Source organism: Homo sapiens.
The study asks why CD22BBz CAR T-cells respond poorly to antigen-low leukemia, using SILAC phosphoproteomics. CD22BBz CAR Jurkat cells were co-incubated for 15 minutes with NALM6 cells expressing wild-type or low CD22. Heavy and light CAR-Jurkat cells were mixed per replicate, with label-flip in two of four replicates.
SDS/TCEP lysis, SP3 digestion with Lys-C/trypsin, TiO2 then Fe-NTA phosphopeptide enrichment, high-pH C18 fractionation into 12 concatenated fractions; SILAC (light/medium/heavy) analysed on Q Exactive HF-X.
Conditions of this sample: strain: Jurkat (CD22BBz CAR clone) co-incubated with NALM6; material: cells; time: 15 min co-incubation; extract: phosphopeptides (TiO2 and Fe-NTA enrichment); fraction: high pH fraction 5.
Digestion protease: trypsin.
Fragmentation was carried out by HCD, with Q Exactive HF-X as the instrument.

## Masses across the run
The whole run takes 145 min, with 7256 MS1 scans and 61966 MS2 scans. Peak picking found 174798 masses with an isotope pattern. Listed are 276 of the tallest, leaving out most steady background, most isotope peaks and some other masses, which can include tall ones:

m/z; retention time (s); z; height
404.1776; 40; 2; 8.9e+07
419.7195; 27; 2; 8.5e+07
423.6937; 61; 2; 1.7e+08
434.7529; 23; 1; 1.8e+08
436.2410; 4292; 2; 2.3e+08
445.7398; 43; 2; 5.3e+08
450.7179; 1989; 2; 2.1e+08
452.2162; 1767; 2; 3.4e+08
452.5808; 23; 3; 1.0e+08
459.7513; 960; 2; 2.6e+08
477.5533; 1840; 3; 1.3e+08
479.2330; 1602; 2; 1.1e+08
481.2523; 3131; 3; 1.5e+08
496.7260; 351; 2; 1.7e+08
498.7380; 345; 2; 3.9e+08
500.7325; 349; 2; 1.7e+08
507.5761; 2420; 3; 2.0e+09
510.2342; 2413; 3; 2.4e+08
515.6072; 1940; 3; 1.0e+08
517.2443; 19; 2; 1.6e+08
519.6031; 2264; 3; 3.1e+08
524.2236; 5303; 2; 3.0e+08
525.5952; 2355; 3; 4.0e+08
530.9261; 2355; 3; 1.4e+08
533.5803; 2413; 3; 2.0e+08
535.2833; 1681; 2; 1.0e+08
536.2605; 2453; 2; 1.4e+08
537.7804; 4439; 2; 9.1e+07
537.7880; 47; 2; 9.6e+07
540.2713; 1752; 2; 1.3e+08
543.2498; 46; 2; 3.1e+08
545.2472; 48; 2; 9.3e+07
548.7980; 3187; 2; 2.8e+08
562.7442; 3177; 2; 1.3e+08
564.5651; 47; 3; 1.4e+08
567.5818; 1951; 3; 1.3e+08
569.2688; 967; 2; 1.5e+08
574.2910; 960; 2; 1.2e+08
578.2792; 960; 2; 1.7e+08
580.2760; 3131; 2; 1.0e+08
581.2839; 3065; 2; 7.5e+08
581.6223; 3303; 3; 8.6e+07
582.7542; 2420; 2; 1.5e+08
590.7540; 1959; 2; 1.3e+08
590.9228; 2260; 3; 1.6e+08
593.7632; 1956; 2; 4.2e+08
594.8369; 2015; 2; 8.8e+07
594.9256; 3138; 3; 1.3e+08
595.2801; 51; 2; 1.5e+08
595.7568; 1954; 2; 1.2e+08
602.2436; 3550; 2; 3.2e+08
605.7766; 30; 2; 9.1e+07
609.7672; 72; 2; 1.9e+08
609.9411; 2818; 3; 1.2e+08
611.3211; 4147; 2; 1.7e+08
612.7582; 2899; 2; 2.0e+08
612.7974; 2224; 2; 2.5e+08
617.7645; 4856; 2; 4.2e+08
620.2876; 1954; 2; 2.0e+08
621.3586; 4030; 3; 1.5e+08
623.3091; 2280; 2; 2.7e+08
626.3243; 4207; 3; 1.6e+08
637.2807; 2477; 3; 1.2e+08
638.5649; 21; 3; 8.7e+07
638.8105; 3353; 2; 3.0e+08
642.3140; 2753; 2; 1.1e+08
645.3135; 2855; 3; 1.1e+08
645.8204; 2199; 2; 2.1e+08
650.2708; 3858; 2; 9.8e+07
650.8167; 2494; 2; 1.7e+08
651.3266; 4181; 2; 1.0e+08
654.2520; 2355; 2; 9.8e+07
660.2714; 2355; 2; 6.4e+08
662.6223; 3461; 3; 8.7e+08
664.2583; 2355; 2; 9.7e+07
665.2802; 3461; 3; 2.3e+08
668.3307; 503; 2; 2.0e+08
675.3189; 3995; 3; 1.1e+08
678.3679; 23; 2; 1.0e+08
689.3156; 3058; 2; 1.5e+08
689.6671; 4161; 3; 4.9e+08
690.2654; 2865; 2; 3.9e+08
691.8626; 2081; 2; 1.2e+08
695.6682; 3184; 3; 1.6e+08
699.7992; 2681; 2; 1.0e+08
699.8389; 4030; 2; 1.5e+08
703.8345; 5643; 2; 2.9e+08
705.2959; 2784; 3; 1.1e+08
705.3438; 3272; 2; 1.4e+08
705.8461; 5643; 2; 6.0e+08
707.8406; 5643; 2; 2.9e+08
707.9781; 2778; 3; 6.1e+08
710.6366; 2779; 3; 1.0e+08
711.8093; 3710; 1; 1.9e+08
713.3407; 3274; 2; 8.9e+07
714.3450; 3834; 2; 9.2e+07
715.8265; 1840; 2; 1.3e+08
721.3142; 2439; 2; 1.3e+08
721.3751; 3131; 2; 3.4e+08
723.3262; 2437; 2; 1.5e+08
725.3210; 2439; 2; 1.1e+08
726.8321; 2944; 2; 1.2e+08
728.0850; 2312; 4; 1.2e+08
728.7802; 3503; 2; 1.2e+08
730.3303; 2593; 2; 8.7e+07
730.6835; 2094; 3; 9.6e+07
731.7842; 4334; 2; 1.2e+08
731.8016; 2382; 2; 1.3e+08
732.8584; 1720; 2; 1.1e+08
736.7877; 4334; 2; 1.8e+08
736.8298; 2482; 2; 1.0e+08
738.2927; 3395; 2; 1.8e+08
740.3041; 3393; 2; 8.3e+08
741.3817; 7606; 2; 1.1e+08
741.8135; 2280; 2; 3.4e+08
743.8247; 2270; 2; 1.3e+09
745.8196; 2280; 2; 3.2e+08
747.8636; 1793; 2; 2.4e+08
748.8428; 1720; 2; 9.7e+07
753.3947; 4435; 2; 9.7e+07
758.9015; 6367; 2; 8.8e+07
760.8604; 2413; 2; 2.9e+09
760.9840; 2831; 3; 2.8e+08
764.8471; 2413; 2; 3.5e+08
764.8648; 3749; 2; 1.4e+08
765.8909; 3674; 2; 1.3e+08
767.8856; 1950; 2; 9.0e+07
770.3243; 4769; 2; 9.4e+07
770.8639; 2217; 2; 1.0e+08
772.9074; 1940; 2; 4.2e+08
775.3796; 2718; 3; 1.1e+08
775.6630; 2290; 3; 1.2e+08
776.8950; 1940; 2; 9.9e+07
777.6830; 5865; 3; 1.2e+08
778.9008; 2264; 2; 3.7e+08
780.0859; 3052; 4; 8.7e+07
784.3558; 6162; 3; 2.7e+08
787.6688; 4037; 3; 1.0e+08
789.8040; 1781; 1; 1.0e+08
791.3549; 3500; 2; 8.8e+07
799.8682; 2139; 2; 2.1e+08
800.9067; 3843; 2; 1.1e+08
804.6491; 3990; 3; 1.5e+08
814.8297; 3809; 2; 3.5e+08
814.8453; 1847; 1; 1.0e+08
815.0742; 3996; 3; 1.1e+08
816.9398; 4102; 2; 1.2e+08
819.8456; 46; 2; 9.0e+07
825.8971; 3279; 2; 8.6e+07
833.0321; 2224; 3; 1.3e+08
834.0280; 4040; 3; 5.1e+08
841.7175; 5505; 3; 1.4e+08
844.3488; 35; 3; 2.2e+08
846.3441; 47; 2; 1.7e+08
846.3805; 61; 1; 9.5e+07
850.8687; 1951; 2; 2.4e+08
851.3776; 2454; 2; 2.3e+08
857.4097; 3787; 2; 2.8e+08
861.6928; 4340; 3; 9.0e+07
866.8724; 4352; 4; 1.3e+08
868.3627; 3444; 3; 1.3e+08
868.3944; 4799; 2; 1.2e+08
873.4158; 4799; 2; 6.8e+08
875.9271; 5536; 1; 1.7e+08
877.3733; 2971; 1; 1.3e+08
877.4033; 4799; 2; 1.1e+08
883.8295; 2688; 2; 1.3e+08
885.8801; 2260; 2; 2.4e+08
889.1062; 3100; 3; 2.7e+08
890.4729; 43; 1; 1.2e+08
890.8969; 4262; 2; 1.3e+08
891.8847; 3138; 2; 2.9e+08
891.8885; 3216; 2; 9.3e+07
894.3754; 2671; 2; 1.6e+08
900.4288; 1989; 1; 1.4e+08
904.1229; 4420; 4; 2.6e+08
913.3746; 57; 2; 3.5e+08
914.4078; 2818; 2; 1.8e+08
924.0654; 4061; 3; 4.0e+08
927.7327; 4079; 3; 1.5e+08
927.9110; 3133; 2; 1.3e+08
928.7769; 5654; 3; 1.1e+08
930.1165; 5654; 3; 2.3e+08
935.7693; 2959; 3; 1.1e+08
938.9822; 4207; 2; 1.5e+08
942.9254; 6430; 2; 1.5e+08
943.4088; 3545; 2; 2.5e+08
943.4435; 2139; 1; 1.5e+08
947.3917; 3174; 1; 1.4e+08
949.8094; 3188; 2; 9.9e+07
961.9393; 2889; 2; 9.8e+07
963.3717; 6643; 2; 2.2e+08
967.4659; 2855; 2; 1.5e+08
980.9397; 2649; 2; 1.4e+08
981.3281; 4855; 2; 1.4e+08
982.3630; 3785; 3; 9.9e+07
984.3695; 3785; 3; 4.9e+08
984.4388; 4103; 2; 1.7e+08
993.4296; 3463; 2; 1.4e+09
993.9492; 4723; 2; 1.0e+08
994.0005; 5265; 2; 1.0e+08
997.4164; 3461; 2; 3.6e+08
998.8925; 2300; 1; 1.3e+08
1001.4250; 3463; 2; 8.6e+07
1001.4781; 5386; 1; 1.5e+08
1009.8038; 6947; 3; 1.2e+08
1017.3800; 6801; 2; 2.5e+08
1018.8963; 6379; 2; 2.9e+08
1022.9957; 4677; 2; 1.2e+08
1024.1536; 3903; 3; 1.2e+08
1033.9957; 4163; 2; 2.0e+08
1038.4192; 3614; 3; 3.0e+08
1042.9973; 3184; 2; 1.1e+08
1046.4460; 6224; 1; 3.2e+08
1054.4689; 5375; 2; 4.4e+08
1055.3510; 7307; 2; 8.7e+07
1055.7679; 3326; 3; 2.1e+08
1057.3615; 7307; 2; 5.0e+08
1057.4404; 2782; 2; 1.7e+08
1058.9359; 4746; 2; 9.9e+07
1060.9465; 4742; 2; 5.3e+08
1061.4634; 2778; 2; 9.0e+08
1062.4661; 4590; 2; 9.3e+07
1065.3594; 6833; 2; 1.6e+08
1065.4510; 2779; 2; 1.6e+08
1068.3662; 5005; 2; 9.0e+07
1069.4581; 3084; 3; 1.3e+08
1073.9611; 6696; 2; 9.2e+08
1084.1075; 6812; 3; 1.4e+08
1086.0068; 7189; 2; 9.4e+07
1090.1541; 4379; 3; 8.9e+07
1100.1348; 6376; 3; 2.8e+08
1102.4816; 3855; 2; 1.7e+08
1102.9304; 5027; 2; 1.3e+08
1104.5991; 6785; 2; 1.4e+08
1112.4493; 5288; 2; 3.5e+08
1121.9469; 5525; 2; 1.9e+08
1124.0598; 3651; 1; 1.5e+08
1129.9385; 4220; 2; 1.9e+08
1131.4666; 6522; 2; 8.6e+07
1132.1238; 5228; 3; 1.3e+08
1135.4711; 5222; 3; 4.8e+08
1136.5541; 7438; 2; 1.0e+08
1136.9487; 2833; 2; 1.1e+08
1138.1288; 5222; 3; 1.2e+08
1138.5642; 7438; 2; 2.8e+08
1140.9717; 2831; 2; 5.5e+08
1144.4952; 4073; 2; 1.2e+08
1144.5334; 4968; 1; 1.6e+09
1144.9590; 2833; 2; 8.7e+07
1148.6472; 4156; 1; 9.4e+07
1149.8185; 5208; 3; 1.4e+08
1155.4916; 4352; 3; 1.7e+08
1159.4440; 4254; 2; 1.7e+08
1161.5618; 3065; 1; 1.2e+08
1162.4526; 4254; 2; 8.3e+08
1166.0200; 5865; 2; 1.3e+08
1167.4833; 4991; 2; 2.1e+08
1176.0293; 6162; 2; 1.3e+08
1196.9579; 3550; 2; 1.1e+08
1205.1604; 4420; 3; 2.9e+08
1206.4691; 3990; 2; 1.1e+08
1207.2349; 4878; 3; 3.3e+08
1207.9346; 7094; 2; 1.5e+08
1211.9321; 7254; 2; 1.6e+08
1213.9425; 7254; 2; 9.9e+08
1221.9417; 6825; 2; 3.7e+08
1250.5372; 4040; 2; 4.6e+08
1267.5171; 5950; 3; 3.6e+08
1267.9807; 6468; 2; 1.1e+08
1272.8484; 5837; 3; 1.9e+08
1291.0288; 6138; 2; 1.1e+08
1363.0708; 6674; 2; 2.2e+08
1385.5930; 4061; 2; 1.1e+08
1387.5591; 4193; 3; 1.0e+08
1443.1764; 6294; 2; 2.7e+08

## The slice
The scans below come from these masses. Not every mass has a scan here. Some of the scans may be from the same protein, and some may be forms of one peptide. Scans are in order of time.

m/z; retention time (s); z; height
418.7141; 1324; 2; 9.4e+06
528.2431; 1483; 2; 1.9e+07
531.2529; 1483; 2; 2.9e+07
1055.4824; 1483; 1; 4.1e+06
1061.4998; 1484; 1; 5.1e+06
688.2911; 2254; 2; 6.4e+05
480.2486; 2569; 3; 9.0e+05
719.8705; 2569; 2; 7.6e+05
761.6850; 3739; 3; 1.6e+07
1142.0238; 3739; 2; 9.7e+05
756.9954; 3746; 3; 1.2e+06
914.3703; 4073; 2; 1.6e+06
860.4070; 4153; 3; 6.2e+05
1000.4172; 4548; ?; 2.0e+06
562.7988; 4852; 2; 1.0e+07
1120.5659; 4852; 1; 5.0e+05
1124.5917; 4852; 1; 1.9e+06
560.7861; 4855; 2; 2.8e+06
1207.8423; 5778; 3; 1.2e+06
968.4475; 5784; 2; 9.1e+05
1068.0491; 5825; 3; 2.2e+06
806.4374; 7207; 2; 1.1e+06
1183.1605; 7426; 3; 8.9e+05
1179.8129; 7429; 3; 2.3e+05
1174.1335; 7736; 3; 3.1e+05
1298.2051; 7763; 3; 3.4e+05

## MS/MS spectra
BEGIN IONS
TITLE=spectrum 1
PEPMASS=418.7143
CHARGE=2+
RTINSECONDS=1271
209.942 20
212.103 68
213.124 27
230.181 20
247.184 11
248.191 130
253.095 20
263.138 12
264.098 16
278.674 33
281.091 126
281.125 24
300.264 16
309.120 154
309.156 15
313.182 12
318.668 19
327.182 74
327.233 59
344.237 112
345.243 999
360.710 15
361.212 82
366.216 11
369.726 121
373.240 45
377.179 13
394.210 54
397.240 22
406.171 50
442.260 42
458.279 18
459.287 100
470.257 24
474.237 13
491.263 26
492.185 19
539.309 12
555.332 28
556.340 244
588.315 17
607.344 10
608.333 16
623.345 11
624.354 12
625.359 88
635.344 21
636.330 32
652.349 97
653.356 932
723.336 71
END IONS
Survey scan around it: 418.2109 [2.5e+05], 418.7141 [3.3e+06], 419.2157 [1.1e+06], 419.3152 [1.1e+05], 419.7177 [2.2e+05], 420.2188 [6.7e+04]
Fragment annotation: 248.191: y2, 345.243: y3, 459.287: y4, 556.340: y5, 278.674: y5²⁺, 723.336: y6, 281.091: b2, 492.185: b4, 230.181: y2-H2O, 327.233: y3-H2O, 442.260: y4-NH3, 539.309: y5-NH3, 625.359: y6-H3PO4, 313.182: y6-H3PO4²⁺, 394.210: b4-H3PO4, 491.263: b5-H3PO4, 588.315: b6-H3PO4, 253.095: a2, 369.726: p-H3PO4²⁺, 212.103: internal PN, 309.156: internal PNP
Proposed peptide: LS(+79.97)PNPPK(+4.03), probability 99%

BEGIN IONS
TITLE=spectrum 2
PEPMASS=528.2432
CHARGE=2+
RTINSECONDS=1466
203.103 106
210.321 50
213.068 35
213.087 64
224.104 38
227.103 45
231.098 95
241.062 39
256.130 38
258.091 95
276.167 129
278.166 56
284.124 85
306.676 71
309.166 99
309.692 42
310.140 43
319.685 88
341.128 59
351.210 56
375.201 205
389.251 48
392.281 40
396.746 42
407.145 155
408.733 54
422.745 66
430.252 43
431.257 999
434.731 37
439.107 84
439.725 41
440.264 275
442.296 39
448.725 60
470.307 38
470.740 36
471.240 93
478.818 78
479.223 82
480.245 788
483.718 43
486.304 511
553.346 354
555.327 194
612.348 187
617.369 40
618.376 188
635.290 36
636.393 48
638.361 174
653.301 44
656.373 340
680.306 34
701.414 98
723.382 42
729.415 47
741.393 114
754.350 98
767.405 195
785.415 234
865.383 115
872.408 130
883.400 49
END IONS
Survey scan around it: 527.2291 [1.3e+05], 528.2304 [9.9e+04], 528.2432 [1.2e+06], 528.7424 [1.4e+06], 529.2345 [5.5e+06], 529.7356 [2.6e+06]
Fragment annotation: 276.167: y2, 389.251: y3, 486.304: y4, 653.301: y5, 754.350: y6, 883.400: y7, 555.327: y5-H3PO4, 635.290: y5-H2O, 278.166: y5-H3PO4²⁺, 656.373: y6-H3PO4, 785.415: y7-H3PO4, 865.383: y7-H2O, 483.718: y8-H2O²⁺, 284.124: b3-H2O
Proposed peptide: ATETS(+79.97)PLTR, probability 99%

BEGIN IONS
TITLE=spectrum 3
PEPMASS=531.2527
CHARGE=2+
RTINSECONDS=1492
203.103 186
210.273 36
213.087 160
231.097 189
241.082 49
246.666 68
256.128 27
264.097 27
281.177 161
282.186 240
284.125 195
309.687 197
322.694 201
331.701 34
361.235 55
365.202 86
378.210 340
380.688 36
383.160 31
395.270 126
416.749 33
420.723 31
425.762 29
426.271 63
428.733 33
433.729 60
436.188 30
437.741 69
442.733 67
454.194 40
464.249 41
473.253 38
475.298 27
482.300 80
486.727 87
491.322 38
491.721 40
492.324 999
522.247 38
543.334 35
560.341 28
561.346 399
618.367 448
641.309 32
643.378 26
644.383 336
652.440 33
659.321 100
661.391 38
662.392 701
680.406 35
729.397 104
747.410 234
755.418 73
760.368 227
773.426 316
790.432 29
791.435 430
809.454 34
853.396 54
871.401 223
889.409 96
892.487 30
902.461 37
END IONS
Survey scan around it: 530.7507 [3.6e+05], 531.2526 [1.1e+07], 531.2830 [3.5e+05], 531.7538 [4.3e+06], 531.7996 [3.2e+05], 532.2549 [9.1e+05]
Against scan 2, this peptide measures about 6.02 Da heavier. Moved by the same mass: scan 2's y2 to 282.186, y3 to 395.270, y4 to 492.324, y5 to 659.321, y6 to 760.368.
Fragment annotation: 282.186: y2, 395.270: y3, 492.324: y4, 246.666: y4²⁺, 659.321: y5, 760.368: y6, 380.688: y6²⁺, 889.409: y7, 475.298: y4-NH3, 561.346: y5-H3PO4, 641.309: y5-H2O, 281.177: y5-H3PO4²⁺, 662.392: y6-H3PO4, 331.701: y6-H3PO4²⁺, 791.435: y7-H3PO4, 871.401: y7-H2O, 892.487: y8-H3PO4, 486.727: y8-H2O²⁺, 284.125: b3-H2O, 522.247: p-H2O²⁺, 203.103: internal TE-CO, 213.087: internal TE-H2O, 231.097: internal TE
Proposed peptide: ATETS(+79.97)PLTR(+6.02), probability 99%

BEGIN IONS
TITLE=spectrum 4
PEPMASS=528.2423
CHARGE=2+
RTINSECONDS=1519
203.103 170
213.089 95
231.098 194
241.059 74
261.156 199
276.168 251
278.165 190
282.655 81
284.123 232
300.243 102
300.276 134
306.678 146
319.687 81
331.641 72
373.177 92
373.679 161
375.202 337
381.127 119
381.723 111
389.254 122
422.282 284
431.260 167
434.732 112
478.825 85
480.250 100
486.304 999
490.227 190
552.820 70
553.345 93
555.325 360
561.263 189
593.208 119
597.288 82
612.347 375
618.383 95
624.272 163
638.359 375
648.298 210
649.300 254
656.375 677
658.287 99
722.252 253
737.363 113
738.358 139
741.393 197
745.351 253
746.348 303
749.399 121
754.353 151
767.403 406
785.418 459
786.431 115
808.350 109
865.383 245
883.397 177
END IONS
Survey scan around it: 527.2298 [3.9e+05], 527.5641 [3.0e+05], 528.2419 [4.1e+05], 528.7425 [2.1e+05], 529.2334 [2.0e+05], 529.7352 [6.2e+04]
The same precursor as scan 2. Recurring here: scan 2's y2, y3, y4, y6 and y7.
Fragment annotation: 276.168: y2, 389.254: y3, 486.304: y4, 754.353: y6, 883.397: y7, 555.325: y5-H3PO4, 278.165: y5-H3PO4²⁺, 656.375: y6-H3PO4, 785.418: y7-H3PO4, 865.383: y7-H2O, 284.123: b3-H2O
Proposed peptide: ATETS(+79.97)PLTR, probability 99%

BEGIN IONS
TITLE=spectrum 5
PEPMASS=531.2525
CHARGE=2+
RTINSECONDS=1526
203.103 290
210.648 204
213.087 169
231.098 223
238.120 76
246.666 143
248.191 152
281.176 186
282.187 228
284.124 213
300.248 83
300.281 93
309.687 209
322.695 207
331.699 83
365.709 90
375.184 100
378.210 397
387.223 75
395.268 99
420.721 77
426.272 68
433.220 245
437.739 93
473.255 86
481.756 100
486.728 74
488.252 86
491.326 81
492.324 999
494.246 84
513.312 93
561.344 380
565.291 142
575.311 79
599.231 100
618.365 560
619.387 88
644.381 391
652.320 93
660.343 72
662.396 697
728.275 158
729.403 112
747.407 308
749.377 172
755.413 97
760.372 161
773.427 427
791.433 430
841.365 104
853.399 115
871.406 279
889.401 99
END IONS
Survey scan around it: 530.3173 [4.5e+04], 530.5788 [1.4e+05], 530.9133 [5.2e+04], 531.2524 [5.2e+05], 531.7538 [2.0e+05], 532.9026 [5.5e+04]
The same precursor as scan 3. Recurring here: that scan's y2, y3, y4, y4²⁺ and y6.
Fragment annotation: 282.187: y2, 395.268: y3, 492.324: y4, 246.666: y4²⁺, 760.372: y6, 561.344: y5-H3PO4, 281.176: y5-H3PO4²⁺, 662.396: y6-H3PO4, 331.699: y6-H3PO4²⁺, 791.433: y7-H3PO4, 871.406: y7-H2O, 486.728: y8-H2O²⁺, 284.124: b3-H2O
Proposed peptide: ATETS(+79.97)PLTR(+6.02), probability 99%

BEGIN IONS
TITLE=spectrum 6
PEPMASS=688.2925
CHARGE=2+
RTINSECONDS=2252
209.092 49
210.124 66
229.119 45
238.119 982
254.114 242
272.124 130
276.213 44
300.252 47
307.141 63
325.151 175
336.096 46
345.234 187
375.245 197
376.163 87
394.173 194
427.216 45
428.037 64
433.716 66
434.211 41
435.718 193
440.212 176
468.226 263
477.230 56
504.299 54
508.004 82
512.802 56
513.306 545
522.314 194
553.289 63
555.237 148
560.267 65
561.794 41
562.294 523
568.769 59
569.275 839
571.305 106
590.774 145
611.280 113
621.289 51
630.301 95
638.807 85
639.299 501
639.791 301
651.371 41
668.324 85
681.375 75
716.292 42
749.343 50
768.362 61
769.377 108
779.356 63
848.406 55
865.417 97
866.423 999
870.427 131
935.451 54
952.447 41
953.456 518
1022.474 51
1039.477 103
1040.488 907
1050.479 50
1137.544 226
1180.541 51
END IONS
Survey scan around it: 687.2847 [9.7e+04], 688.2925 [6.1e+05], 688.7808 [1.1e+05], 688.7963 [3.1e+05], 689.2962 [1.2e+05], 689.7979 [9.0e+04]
Fragment annotation: 440.212: y3, 555.237: y4, 668.324: y5, 769.377: y6, 866.423: y7, 433.716: y7²⁺, 953.456: y8, 477.230: y8²⁺, 1040.488: y9, 1137.544: y10, 569.275: y10²⁺, 336.096: b3, 848.406: y7-H2O, 935.451: y8-H2O, 468.226: y8-H2O²⁺, 1022.474: y9-H2O, 560.267: y10-H2O²⁺, 238.119: b3-H3PO4, 325.151: b4-H3PO4, 639.299: p-H3PO4²⁺, 229.119: internal LD, 254.114: internal PSS-H2O, 272.124: internal PSS, 427.216: internal PTLD, 716.292: internal PTLDC(+57.02)E
Proposed peptide: S(+79.97)APSSPTLDC(+57.02)EK(+4.03), probability 99%

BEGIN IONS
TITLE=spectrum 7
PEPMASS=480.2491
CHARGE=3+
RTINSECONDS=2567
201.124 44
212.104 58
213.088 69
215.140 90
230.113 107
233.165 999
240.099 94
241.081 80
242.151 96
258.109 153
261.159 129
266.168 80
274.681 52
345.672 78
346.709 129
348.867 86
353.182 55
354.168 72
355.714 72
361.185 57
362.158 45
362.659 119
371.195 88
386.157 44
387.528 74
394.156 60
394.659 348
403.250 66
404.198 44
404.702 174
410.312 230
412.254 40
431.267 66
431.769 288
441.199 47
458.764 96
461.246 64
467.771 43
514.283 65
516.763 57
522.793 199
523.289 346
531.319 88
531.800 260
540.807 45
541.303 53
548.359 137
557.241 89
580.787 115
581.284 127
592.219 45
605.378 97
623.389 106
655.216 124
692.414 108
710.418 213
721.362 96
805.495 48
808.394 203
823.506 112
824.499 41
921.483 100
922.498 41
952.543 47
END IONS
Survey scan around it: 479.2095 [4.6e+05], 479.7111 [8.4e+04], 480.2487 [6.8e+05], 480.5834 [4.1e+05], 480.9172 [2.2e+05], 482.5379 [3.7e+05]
Fragment annotation: 410.312: y3, 721.362: y6, 361.185: y6²⁺, 808.394: y7, 404.702: y7²⁺, 921.483: y8, 461.246: y8²⁺, 261.159: b2, 623.389: y6-H3PO4, 710.418: y7-H3PO4, 355.714: y7-H3PO4²⁺, 823.506: y8-H3PO4, 412.254: y8-H3PO4²⁺, 952.543: y9-H3PO4, 516.763: y9-H2O²⁺, 540.807: y10-H3PO4²⁺, 580.787: y10-H2O²⁺, 581.284: y10-NH3²⁺, 233.165: a2, 353.182: internal IQE-H2O, 371.195: internal IQE
Proposed peptide: FIQELSGSS(+79.97)PK(+4.03)R(+6.02), probability 85% / FIQELSGS(+79.97)SPK(+4.03)R(+6.02), probability 15%
The site of the modification is ambiguous.

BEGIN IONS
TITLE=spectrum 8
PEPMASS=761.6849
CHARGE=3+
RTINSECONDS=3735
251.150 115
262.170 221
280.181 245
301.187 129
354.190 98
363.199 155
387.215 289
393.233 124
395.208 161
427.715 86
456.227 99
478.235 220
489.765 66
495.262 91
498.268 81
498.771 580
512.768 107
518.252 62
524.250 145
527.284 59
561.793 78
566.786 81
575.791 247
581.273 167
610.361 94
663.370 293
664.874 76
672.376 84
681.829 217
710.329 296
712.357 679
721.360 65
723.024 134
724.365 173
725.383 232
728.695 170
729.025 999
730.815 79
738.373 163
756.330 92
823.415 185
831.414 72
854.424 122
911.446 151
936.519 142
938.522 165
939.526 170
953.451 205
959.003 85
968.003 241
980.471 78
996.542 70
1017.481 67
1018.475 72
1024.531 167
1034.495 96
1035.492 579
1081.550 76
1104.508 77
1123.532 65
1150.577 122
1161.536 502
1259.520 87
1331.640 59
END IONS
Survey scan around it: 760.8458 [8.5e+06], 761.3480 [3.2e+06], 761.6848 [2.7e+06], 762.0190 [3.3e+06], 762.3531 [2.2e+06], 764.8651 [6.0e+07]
Fragment annotation: 280.181: y2, 395.208: y3, 524.250: y4, 710.329: y5, 823.415: y6, 1035.492: y8, 518.252: y8²⁺, 1259.520: y10, 478.235: b4, 610.361: b5, 725.383: b6, 363.199: b6²⁺, 854.424: b7, 427.715: b7²⁺, 911.446: b8, 456.227: b8²⁺, 1024.531: b9, 512.768: b9²⁺, 1081.550: b10, 730.815: b13²⁺, 262.170: y2-H2O, 1017.481: y8-H2O, 1018.475: y8-NH3, 1104.508: y9-H3PO4, 1161.536: y10-H3PO4, 581.273: y10-H3PO4²⁺, 1331.640: y12-H3PO4, 354.190: b6-H2O²⁺, 1150.577: b11-H3PO4, 575.791: b11-H3PO4²⁺, 681.829: b13-H3PO4²⁺, 738.373: b14-H3PO4²⁺, 831.414: b15-H3PO4²⁺, 953.451: b17-H3PO4²⁺, 996.542: a9, 729.025: p-H3PO4³⁺
Proposed peptide: R(+6.02)AEDK(+4.03)DEGIGS(+79.97)PDIWEDEK(+4.03), probability 99%

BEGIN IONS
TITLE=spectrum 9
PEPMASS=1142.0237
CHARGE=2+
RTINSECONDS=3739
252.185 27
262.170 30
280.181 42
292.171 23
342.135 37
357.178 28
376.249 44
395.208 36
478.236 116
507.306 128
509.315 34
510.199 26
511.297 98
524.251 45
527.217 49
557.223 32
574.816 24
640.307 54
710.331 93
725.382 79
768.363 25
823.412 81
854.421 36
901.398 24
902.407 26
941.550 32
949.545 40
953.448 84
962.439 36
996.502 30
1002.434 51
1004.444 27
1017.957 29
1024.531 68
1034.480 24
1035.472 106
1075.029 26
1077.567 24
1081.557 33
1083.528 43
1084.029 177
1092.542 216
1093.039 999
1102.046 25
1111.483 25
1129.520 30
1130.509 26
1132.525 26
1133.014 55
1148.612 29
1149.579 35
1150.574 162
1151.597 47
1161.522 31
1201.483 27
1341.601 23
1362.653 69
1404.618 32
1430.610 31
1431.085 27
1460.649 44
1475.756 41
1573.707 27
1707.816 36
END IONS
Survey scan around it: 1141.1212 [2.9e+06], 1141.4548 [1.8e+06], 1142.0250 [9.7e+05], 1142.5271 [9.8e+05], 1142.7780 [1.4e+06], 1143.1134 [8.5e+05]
The same neutral mass as scan 8, in a different charge state and at about the same time. The peaks in common include scan 8's b7, b9, b10, y2, y3, y4, y5 and y6.
Fragment annotation: 280.181: y2, 395.208: y3, 524.251: y4, 710.331: y5, 823.412: y6, 478.236: b4, 725.382: b6, 854.421: b7, 1024.531: b9, 1081.557: b10, 1460.649: b13, 1573.707: b14, 1002.434: b17²⁺, 262.170: y2-H2O, 1161.522: y10-H3PO4, 1707.816: y15-H3PO4, 1150.574: b11-H3PO4, 1362.653: b13-H3PO4, 1475.756: b14-H3PO4, 953.448: b17-H3PO4²⁺, 1017.957: b18-H3PO4²⁺, 1093.039: p-H3PO4²⁺, 1133.014: p-H2O²⁺, 357.178: internal EGIG
Proposed peptide: R(+6.02)AEDK(+4.03)DEGIGS(+79.97)PDIWEDEK(+4.03), probability 99%

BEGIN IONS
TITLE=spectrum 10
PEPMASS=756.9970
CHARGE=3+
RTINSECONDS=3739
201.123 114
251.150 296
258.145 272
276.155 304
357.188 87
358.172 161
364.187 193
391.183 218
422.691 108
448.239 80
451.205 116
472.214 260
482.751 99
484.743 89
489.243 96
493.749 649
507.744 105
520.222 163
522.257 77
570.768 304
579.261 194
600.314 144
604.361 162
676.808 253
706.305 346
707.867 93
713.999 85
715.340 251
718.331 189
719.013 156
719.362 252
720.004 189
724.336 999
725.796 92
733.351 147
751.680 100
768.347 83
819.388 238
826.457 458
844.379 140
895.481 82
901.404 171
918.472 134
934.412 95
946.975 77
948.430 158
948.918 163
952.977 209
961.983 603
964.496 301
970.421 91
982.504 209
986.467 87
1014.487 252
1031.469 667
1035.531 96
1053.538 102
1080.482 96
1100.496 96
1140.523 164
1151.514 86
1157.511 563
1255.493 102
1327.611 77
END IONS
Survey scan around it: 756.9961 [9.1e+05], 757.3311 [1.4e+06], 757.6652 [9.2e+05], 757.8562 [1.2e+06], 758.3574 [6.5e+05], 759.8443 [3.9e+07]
Fragment annotation: 276.155: y2, 391.183: y3, 520.222: y4, 706.305: y5, 819.388: y6, 934.412: y7, 1031.469: y8, 1255.493: y10, 357.188: b3, 472.214: b4, 600.314: b5, 715.340: b6, 358.172: b6²⁺, 844.379: b7, 422.691: b7²⁺, 901.404: b8, 451.205: b8²⁺, 1014.487: b9, 507.744: b9²⁺, 725.796: b13²⁺, 258.145: y2-H2O, 1100.496: y9-H3PO4, 1157.511: y10-H3PO4, 579.261: y10-H3PO4²⁺, 1327.611: y12-H3PO4, 1140.523: b11-H3PO4, 570.768: b11-H3PO4²⁺, 676.808: b13-H3PO4²⁺, 733.351: b14-H3PO4²⁺, 948.430: b17-H3PO4²⁺, 724.336: p-H3PO4³⁺
Proposed peptide: RAEDKDEGIGS(+79.97)PDIWEDEK, probability 99%

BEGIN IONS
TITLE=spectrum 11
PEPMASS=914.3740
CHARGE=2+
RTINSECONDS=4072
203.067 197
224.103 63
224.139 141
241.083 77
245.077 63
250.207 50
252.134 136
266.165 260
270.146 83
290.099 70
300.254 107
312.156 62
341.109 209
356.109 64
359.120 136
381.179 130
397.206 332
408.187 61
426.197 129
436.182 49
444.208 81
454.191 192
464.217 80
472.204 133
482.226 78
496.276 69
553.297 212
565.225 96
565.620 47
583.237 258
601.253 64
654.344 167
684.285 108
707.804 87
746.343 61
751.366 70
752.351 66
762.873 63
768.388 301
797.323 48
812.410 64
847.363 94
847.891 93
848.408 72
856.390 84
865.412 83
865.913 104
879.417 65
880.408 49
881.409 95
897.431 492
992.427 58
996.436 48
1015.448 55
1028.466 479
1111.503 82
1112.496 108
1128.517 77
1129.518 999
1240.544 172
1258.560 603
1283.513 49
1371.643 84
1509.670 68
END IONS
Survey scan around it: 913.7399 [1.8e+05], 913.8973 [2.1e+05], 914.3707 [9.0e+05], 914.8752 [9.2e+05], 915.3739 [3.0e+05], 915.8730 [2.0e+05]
Fragment annotation: 266.165: y2, 397.206: y3, 496.276: y4, 553.297: y5, 654.344: y6, 768.388: y7, 897.431: y8, 1028.466: y9, 1129.518: y10, 1258.560: y11, 1371.643: y12, 203.067: b2, 290.099: b3, 751.366: y7-NH3, 879.417: y8-H2O, 880.408: y8-NH3, 1111.503: y10-H2O, 1112.496: y10-NH3, 1240.544: y11-H2O, 359.120: b4-H3PO4, 472.204: b5-H3PO4, 601.253: b6-H3PO4
Proposed peptide: SDSS(+79.97)LETMENTGVMDK(+4.03), probability 90% / SDS(+79.97)SLETMENTGVMDK(+4.03), probability 5%
The site of the modification is ambiguous.

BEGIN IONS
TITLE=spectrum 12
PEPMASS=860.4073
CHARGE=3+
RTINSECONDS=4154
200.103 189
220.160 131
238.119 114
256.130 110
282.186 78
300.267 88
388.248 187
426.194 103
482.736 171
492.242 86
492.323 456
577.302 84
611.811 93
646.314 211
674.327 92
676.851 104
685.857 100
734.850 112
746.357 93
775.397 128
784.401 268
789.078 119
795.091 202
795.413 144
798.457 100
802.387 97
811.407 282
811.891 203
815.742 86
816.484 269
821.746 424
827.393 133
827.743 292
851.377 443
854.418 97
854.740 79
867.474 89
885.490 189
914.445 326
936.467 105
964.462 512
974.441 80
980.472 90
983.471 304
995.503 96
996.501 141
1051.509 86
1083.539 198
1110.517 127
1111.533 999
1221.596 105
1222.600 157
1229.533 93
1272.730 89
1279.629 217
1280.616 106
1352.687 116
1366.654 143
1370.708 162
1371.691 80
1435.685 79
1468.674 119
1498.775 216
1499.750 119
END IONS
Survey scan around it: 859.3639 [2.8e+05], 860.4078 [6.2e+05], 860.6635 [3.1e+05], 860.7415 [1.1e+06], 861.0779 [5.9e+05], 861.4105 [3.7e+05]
Fragment annotation: 282.186: y2, 492.323: y4, 746.357: y6, 914.445: y8, 1468.674: y13, 734.850: y13²⁺, 577.302: b5, 851.377: b7, 426.194: b7²⁺, 964.462: b8, 482.736: b8²⁺, 1111.533: b9, 1279.629: b11, 1366.654: b12, 1498.775: b13, 983.471: y9-H3PO4, 492.242: y9-H3PO4²⁺, 1370.708: y13-H3PO4, 685.857: y13-H3PO4²⁺, 784.401: b14-H3PO4²⁺, 936.467: a8, 1083.539: a9, 827.743: p-H3PO4³⁺, 854.418: p-H2O³⁺, 854.740: p-NH3³⁺, 220.160: internal SK(+4.03), 238.119: internal PAS-H2O, 256.130: internal PAS, 388.248: internal PASK(+4.03)
Proposed peptide: R(+6.02)ESPTC(+57.02)NLFPASK(+4.03)S(+79.97)PASS(+79.97)PLTR(+6.02), probability 80% / R(+6.02)ESPTC(+57.02)NLFPASK(+4.03)S(+79.97)PAS(+79.97)SPLTR(+6.02), probability 20%
The site of the modification is ambiguous.

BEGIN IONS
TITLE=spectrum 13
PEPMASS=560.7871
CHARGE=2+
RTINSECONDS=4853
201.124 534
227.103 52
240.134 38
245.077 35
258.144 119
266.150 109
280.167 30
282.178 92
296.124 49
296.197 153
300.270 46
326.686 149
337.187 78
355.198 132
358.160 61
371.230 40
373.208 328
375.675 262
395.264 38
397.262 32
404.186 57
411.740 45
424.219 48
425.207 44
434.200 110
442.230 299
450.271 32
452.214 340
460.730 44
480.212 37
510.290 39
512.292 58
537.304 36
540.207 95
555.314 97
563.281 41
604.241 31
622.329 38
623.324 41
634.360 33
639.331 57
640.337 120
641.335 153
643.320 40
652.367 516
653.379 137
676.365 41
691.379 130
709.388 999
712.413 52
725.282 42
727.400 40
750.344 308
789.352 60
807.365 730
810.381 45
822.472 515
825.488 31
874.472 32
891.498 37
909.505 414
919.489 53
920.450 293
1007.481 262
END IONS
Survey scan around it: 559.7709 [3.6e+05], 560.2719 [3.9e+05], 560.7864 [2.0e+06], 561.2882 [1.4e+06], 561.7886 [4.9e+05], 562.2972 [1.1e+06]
Fragment annotation: 373.208: y3, 540.207: y4, 750.344: y6, 375.675: y6²⁺, 807.365: y7, 404.186: y7²⁺, 920.450: y8, 460.730: y8²⁺, 1007.481: y9, 201.124: b2, 371.230: b4, 258.144: y2-H2O, 355.198: y3-H2O, 442.230: y4-H3PO4, 555.314: y5-H3PO4, 652.367: y6-H3PO4, 326.686: y6-H3PO4²⁺, 709.388: y7-H3PO4, 789.352: y7-H2O, 822.472: y8-H3PO4, 411.740: y8-H3PO4²⁺, 452.214: y8-NH3²⁺, 909.505: y9-H3PO4, 296.197: b3-H2O, 450.271: b5-H2O, 227.103: internal PE, 604.241: internal PLS(+79.97)PE
Proposed peptide: LSLGPLS(+79.97)PEK, probability 99%

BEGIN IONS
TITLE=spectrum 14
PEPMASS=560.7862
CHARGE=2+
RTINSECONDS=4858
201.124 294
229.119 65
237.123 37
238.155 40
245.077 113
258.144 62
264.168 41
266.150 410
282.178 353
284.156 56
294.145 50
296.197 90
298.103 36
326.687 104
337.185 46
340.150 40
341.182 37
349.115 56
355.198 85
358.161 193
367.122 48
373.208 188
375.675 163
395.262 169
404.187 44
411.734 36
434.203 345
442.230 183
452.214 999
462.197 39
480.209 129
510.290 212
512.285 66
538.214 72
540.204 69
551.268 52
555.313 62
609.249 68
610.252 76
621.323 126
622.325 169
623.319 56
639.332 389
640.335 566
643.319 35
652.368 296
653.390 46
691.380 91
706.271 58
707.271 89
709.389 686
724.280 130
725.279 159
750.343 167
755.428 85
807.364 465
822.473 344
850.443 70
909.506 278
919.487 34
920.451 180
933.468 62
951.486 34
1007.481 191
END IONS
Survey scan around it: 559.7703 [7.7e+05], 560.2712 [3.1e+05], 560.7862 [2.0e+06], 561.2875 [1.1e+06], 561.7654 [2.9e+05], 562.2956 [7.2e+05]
The same precursor as scan 13 and at about the same time. Shared peaks include that scan's y3, y4, y6, y6²⁺, y7, y7²⁺, y8 and y9.
Fragment annotation: 373.208: y3, 540.204: y4, 750.343: y6, 375.675: y6²⁺, 807.364: y7, 404.187: y7²⁺, 920.451: y8, 1007.481: y9, 201.124: b2, 258.144: y2-H2O, 355.198: y3-H2O, 442.230: y4-H3PO4, 555.313: y5-H3PO4, 652.368: y6-H3PO4, 326.687: y6-H3PO4²⁺, 709.389: y7-H3PO4, 822.473: y8-H3PO4, 452.214: y8-NH3²⁺, 909.506: y9-H3PO4, 296.197: b3-H2O
Proposed peptide: LSLGPLS(+79.97)PEK, probability 99%

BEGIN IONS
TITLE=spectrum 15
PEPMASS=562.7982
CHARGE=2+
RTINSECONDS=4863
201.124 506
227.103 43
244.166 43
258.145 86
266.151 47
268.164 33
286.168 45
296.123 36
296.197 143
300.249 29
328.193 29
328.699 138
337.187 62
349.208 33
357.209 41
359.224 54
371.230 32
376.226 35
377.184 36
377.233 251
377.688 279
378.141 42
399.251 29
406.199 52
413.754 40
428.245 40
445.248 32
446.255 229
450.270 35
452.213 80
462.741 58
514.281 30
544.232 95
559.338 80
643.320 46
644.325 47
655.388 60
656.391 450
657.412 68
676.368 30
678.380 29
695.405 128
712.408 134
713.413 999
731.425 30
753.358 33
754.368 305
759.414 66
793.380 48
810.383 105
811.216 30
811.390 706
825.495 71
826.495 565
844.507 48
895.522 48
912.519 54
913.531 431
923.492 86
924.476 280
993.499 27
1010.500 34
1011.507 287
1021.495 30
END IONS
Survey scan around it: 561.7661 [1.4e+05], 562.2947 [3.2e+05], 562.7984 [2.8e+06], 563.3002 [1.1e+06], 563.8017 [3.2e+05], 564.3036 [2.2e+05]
Compared with scan 13, the neutral mass is about 4.02 Da heavier. The peaks in common include scan 13's b2 and b4. Shifted by that mass, divided by the ion's charge: that scan's y3 to 377.233, y4 to 544.232, y6 to 754.368, y6²⁺ to 377.688, y7 to 811.390.
Fragment annotation: 377.233: y3, 544.232: y4, 754.368: y6, 377.688: y6²⁺, 811.390: y7, 406.199: y7²⁺, 924.476: y8, 462.741: y8²⁺, 1011.507: y9, 201.124: b2, 371.230: b4, 359.224: y3-H2O, 446.255: y4-H3PO4, 559.338: y5-H3PO4, 656.391: y6-H3PO4, 328.699: y6-H3PO4²⁺, 713.413: y7-H3PO4, 793.380: y7-H2O, 357.209: y7-H3PO4²⁺, 826.495: y8-H3PO4, 413.754: y8-H3PO4²⁺, 913.531: y9-H3PO4, 993.499: y9-H2O, 296.197: b3-H2O, 450.270: b5-H2O, 227.103: internal PE, 258.145: internal SLG, 268.164: internal LGP, 378.141: internal PLS(+79.97)
Proposed peptide: LSLGPLS(+79.97)PEK(+4.03), probability 99%

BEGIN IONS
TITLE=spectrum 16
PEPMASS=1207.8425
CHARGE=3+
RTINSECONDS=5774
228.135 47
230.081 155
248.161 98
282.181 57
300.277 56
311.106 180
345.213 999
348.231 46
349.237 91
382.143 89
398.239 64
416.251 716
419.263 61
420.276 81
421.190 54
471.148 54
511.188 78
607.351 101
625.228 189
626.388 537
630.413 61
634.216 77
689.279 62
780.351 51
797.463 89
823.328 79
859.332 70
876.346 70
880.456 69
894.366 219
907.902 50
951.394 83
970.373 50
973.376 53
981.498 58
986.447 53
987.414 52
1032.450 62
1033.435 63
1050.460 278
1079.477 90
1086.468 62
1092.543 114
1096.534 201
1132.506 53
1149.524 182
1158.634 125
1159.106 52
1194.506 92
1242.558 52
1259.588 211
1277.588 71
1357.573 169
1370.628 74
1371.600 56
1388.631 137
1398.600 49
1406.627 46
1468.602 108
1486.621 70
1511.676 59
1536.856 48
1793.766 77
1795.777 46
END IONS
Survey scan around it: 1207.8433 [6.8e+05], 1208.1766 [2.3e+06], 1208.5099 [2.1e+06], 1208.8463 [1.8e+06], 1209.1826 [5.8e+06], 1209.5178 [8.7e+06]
Fragment annotation: 248.161: y2, 345.213: y3, 416.251: y4, 626.388: y6, 1079.477: y10, 1194.506: y11, 1357.573: y12, 1486.621: y13, 311.106: b2, 382.143: b3, 511.188: b4, 625.228: b5, 823.328: b7, 894.366: b8, 951.394: b9, 1050.460: b10, 1149.524: b11, 1277.588: b12, 1406.627: b13, 1793.766: b16, 398.239: y4-H2O, 981.498: y10-H3PO4, 1096.534: y11-H3PO4, 1468.602: y13-H2O, 876.346: b8-H2O, 1032.450: b10-H2O, 1033.435: b10-NH3, 1132.506: b11-NH3, 1259.588: b12-H2O, 1388.631: b13-H2O, 228.135: internal VQ, 282.181: internal PIA
Proposed peptide: YM(+15.99)AENPTAGVVQEEEEDNLEYDS(+79.97)DGNPIAPTK, probability 99%

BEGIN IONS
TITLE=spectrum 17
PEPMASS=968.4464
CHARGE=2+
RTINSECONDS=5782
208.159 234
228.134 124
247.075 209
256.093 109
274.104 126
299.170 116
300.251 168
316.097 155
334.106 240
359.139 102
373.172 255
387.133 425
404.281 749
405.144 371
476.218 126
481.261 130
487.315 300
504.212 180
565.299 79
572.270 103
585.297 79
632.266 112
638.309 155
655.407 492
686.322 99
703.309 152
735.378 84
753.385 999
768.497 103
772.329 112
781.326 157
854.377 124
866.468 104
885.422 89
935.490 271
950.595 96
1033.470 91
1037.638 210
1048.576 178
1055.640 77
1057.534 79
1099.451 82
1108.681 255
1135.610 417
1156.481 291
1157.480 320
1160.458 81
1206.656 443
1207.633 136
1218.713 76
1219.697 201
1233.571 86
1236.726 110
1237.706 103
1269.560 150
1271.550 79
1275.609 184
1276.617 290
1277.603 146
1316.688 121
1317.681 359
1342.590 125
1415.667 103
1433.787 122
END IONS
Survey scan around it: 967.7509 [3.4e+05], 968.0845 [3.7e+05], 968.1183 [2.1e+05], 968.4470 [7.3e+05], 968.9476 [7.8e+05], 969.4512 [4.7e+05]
Fragment annotation: 208.159: y2, 404.281: y4, 585.297: y5, 753.385: y7, 866.468: y8, 1033.470: y9, 247.075: b2, 334.106: b3, 405.144: b4, 504.212: b5, 632.266: b6, 703.309: b7, 487.315: y5-H3PO4, 655.407: y7-H3PO4, 735.378: y7-H2O, 768.497: y8-H3PO4, 935.490: y9-H3PO4, 1048.576: y10-H3PO4, 1135.610: y11-H3PO4, 316.097: b3-H2O, 387.133: b4-H2O, 772.329: b8-H2O, 885.422: b9-H2O, 476.218: a5, 228.134: internal VQ, 256.093: internal DSA-H2O, 274.104: internal DSA, 299.170: internal AVQ, 373.172: internal DSAV
Proposed peptide: MDSAVQASLS(+79.97)LPAT(+79.97)PVGK(+4.03), probability 99%

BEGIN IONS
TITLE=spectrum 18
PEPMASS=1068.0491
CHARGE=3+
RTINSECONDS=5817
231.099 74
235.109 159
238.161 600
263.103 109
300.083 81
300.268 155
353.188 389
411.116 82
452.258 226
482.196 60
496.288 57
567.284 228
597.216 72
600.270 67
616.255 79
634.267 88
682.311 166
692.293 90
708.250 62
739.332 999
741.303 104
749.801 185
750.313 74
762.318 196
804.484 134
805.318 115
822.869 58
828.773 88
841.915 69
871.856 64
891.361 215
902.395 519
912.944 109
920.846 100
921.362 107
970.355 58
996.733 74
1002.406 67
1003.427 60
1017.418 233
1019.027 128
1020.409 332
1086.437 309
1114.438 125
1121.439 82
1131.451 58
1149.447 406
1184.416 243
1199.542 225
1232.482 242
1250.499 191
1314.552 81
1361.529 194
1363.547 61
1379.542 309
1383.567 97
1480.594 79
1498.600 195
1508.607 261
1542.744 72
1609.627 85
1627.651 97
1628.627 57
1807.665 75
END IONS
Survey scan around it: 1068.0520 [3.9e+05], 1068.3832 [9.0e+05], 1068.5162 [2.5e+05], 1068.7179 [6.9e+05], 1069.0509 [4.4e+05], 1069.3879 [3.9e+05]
Fragment annotation: 238.161: y2, 353.188: y3, 452.258: y4, 567.284: y5, 682.311: y6, 739.332: y7, 902.395: y8, 1017.418: y9, 1184.416: y10, 263.103: b2, 634.267: b5, 762.318: b6, 891.361: b7, 1020.409: b8, 1149.447: b9, 1250.499: b10, 1379.542: b11, 1086.437: y10-H3PO4, 1199.542: y11-H3PO4, 600.270: y11-H3PO4²⁺, 1314.552: y12-H3PO4, 616.255: b5-H2O, 1002.406: b8-H2O, 1131.451: b9-H2O, 1232.482: b10-H2O, 1361.529: b11-H2O, 1807.665: b15-H3PO4, 235.109: a2, 231.099: internal ET
Proposed peptide: DFFSHQEEETEEDS(+79.97)DLS(+79.97)DYGDDVDGR(+6.02), probability 99%

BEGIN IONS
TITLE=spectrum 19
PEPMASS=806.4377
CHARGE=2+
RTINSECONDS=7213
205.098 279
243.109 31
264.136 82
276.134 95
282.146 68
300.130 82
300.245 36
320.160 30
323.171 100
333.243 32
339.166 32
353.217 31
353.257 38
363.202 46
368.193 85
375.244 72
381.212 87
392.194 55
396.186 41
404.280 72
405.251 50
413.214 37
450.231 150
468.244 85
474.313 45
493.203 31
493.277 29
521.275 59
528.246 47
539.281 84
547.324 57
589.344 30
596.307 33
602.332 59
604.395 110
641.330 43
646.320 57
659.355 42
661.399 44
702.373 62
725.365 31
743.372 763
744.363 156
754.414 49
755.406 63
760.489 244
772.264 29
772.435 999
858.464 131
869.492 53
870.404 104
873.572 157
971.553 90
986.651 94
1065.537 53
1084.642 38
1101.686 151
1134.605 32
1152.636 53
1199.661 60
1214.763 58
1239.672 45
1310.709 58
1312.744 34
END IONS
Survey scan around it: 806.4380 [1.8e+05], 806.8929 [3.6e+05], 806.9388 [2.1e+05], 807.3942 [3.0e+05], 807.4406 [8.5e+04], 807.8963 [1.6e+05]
Fragment annotation: 702.373: y6, 858.464: y8, 971.553: y9, 1084.642: y10, 1199.661: y11, 1312.744: y12, 300.130: b4, 413.214: b5, 528.246: b6, 641.330: b7, 754.414: b8, 333.243: y3-H3PO4, 404.280: y4-H3PO4, 604.395: y6-H3PO4, 760.489: y8-H3PO4, 873.572: y9-H3PO4, 986.651: y10-H3PO4, 1101.686: y11-H3PO4, 1214.763: y12-H3PO4, 396.186: b5-NH3, 243.109: internal GGQ
Proposed peptide: GGGQLDLLGVSLAS(+79.97)LK(+4.03), probability 95%

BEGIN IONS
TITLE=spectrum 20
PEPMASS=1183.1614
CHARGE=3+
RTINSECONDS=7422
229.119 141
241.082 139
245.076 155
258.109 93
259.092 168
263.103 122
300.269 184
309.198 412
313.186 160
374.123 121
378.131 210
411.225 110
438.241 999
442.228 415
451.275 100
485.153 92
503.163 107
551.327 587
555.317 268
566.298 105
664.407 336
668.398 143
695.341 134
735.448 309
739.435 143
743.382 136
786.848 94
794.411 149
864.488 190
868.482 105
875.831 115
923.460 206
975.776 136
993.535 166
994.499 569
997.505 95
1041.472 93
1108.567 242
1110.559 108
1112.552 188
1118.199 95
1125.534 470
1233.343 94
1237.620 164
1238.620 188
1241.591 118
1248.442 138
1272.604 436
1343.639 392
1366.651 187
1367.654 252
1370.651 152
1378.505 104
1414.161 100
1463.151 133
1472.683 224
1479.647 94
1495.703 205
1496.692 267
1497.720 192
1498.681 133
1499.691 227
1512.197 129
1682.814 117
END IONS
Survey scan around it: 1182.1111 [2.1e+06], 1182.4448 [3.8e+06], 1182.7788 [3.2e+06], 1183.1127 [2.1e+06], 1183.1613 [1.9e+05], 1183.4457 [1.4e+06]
Fragment annotation: 451.275: y4, 566.298: y5, 695.341: y6, 794.411: y7, 923.460: y8, 994.499: y9, 1125.534: y10, 1272.604: y11, 1343.639: y12, 1472.683: y13, 1682.814: y15, 875.831: b14²⁺, 743.382: b6-NH3, 411.225: internal PLEA
Proposed peptide: QQFHSK(+4.03)PVDS(+79.97)DS(+79.97)DDDPLEAFMAEVEDQAAR(+6.02), probability 55% / QQFHS(+79.97)K(+4.03)PVDS(+79.97)DSDDDPLEAFMAEVEDQAAR(+6.02), probability 15% / QQFHS(+79.97)K(+4.03)PVDSDS(+79.97)DDDPLEAFMAEVEDQAAR(+6.02), probability 15%
The site of the modification is ambiguous.

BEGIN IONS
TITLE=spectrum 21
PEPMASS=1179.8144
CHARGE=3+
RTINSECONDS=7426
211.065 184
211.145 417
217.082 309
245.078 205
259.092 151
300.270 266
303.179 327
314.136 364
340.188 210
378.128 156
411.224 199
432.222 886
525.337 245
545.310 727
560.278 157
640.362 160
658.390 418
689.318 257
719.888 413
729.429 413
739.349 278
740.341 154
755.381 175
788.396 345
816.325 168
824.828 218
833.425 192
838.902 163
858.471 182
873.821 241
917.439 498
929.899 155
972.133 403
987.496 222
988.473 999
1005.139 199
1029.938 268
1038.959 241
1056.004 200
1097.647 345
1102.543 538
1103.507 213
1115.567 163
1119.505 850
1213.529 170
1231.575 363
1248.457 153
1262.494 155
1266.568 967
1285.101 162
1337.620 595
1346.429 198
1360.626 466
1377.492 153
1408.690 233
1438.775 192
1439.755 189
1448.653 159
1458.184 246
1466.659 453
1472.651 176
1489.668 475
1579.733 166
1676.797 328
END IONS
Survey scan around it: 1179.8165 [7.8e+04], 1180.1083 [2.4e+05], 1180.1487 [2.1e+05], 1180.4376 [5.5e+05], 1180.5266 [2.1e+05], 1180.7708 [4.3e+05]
Fragment annotation: 560.278: y5, 689.318: y6, 788.396: y7, 917.439: y8, 988.473: y9, 1119.505: y10, 1266.568: y11, 1337.620: y12, 1466.659: y13, 1579.733: y14, 1676.797: y15, 838.902: y15²⁺, 873.821: b14²⁺, 1448.653: y13-H2O, 739.349: b6-NH3, 824.828: b14-H3PO4²⁺, 340.188: internal PLE, 411.224: internal PLEA
Proposed peptide: QQFHSKPVDS(+79.97)DS(+79.97)DDDPLEAFMAEVEDQAAR, probability 55% / QQFHS(+79.97)KPVDS(+79.97)DSDDDPLEAFMAEVEDQAAR, probability 20% / QQFHS(+79.97)KPVDSDS(+79.97)DDDPLEAFMAEVEDQAAR, probability 15%
The site of the modification is ambiguous.

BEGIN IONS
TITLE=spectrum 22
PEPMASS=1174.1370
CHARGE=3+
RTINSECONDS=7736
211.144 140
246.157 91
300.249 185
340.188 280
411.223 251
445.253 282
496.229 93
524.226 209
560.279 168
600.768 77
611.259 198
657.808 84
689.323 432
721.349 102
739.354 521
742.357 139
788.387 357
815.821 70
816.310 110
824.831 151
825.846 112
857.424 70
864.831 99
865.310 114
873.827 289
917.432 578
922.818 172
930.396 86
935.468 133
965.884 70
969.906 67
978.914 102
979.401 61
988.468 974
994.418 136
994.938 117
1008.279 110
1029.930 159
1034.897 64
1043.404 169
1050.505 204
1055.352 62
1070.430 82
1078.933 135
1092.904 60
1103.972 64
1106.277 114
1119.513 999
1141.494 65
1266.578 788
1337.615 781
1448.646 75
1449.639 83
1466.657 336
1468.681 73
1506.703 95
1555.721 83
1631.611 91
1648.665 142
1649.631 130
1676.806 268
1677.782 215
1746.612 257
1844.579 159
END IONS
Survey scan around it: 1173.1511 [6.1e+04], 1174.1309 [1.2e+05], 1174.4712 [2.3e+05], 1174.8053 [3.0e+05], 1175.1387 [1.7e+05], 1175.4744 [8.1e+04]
Fragment annotation: 246.157: y2, 445.253: y4, 560.279: y5, 689.323: y6, 788.387: y7, 917.432: y8, 988.468: y9, 1119.513: y10, 1266.578: y11, 1337.615: y12, 1466.657: y13, 1676.806: y15, 524.226: b4, 611.259: b5, 739.354: b6, 935.468: b8, 1050.505: b9, 922.818: b15²⁺, 1448.646: y13-H2O, 1449.639: y13-NH3, 721.349: b6-H2O, 1631.611: b14-H3PO4, 816.310: b14-H3PO4²⁺, 1746.612: b15-H3PO4, 873.827: b15-H3PO4²⁺, 1043.404: b18-H3PO4²⁺, 1078.933: b19-H3PO4²⁺, 496.229: a4, 211.144: internal PL, 340.188: internal PLE, 411.223: internal PLEA
Proposed peptide: (-17.03)-QQFHSKPVDS(+79.97)DS(+79.97)DDDPLEAFMAEVEDQAAR, probability 99%

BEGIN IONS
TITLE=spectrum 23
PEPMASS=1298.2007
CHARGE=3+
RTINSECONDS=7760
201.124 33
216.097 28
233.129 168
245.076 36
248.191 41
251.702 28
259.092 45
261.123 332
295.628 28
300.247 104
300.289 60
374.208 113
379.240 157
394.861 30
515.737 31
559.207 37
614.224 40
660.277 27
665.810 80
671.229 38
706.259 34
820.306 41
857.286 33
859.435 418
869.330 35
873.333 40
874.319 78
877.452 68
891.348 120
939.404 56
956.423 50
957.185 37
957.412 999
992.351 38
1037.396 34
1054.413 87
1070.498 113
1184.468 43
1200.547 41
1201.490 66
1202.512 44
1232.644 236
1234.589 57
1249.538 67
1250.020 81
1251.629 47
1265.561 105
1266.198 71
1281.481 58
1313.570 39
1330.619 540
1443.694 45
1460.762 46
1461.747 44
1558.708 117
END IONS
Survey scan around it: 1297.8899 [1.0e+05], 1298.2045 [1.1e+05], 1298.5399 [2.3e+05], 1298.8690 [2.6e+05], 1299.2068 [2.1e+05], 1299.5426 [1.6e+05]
Fragment annotation: 379.240: y3, 660.277: y5, 957.412: y8, 1070.498: y9, 1330.619: y11, 665.810: y11²⁺, 1443.694: y12, 1558.708: y13, 706.259: b6, 820.306: b7, 891.348: b8, 1054.413: b9, 1201.490: b10, 859.435: y8-H3PO4, 939.404: y8-H2O, 1232.644: y11-H3PO4, 1313.570: y11-NH3, 1460.762: y13-H3PO4, 559.207: b5-H2O, 873.333: b8-H2O, 874.319: b8-NH3, 1037.396: b9-NH3, 1184.468: b10-NH3, 1265.561: p-H3PO4³⁺, 233.129: internal PY-CO, 245.076: internal DE, 259.092: internal EE, 261.123: internal PY, 374.208: internal LPY
Proposed peptide: ANFDEENAYFEDEEEDSSNVDLPYIPAENS(+79.97)PTR(+6.02), probability 90%

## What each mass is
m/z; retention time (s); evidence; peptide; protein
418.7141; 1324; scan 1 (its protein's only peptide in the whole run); LS(+79.97)PNPPK(+4.03); SMARCA2 (rests on one peptide)
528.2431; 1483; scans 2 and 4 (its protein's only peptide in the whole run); ATETS(+79.97)PLTR; KIF21B (rests on one peptide)
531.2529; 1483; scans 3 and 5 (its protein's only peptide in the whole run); ATETS(+79.97)PLTR(+6.02); KIF21B (rests on one peptide)
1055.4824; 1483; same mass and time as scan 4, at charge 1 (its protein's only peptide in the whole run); ATETS(+79.97)PLTR; KIF21B (rests on one peptide)
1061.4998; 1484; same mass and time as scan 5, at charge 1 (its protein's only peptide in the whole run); ATETS(+79.97)PLTR(+6.02); KIF21B (rests on one peptide)
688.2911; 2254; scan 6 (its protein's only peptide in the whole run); S(+79.97)APSSPTLDC(+57.02)EK(+4.03); NDEL1 (rests on one peptide)
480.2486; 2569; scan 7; FIQELSGSS(+79.97)PK(+4.03)R(+6.02) (site uncertain); TFAP4
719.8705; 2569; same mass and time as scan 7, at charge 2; FIQELSGSS(+79.97)PK(+4.03)R(+6.02) (site uncertain); TFAP4
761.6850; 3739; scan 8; R(+6.02)AEDK(+4.03)DEGIGS(+79.97)PDIWEDEK(+4.03); TFAP4
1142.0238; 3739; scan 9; R(+6.02)AEDK(+4.03)DEGIGS(+79.97)PDIWEDEK(+4.03); TFAP4
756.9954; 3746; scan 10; RAEDKDEGIGS(+79.97)PDIWEDEK; TFAP4
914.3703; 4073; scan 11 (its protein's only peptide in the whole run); SDSS(+79.97)LETMENTGVMDK(+4.03) (site uncertain); INPP5F (rests on one peptide)
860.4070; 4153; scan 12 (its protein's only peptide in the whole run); R(+6.02)ESPTC(+57.02)NLFPASK(+4.03)S(+79.97)PASS(+79.97)PLTR(+6.02) (site uncertain); PSRC1 (rests on one peptide)
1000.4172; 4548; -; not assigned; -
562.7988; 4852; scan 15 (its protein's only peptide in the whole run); LSLGPLS(+79.97)PEK(+4.03); PSRC1 (rests on one peptide)
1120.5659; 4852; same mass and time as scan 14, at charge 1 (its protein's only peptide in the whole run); LSLGPLS(+79.97)PEK; PSRC1 (rests on one peptide)
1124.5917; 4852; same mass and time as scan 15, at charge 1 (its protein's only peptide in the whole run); LSLGPLS(+79.97)PEK(+4.03); PSRC1 (rests on one peptide)
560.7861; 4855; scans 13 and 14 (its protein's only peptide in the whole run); LSLGPLS(+79.97)PEK; PSRC1 (rests on one peptide)
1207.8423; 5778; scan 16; YM(+15.99)AENPTAGVVQEEEEDNLEYDS(+79.97)DGNPIAPTK; DDX42
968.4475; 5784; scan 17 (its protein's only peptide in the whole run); MDSAVQASLS(+79.97)LPAT(+79.97)PVGK(+4.03); NDEL1 (rests on one peptide)
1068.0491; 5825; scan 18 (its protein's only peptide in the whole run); DFFSHQEEETEEDS(+79.97)DLS(+79.97)DYGDDVDGR(+6.02); SNX25 (rests on one peptide)
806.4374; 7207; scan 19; GGGQLDLLGVSLAS(+79.97)LK(+4.03); CHTF18
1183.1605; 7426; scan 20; QQFHSK(+4.03)PVDS(+79.97)DS(+79.97)DDDPLEAFMAEVEDQAAR(+6.02) (site uncertain); DDX42
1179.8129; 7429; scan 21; QQFHSKPVDS(+79.97)DS(+79.97)DDDPLEAFMAEVEDQAAR (site uncertain); DDX42
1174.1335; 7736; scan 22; (-17.03)-QQFHSKPVDS(+79.97)DS(+79.97)DDDPLEAFMAEVEDQAAR; DDX42
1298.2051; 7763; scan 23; ANFDEENAYFEDEEEDSSNVDLPYIPAENS(+79.97)PTR(+6.02); DDX42

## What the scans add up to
- Scans 6 and 17: 2 peptides of Nuclear distribution protein nudE-like 1 (NDEL1, Q9GZM8). These scans cover residues 194-223 of its 345 residues.
- Scans 7, 8, 9 and 10: 2 peptides of Transcription factor AP-4 (TFAP4, Q01664). These scans cover residues 116-127 and 129-147 of its 338 residues.
- Scans 12, 13, 14 and 15: 2 peptides of Proline/serine-rich coiled-coil protein 1 (PSRC1, Q6PGN9). These scans cover residues 64-73 and 173-194 of its 363 residues.
- Scans 16, 20, 21, 22 and 23: 3 peptides of ATP-dependent RNA helicase DDX42 (DDX42, Q86XP3). These scans cover residues 67-129 and 163-194 of its 938 residues.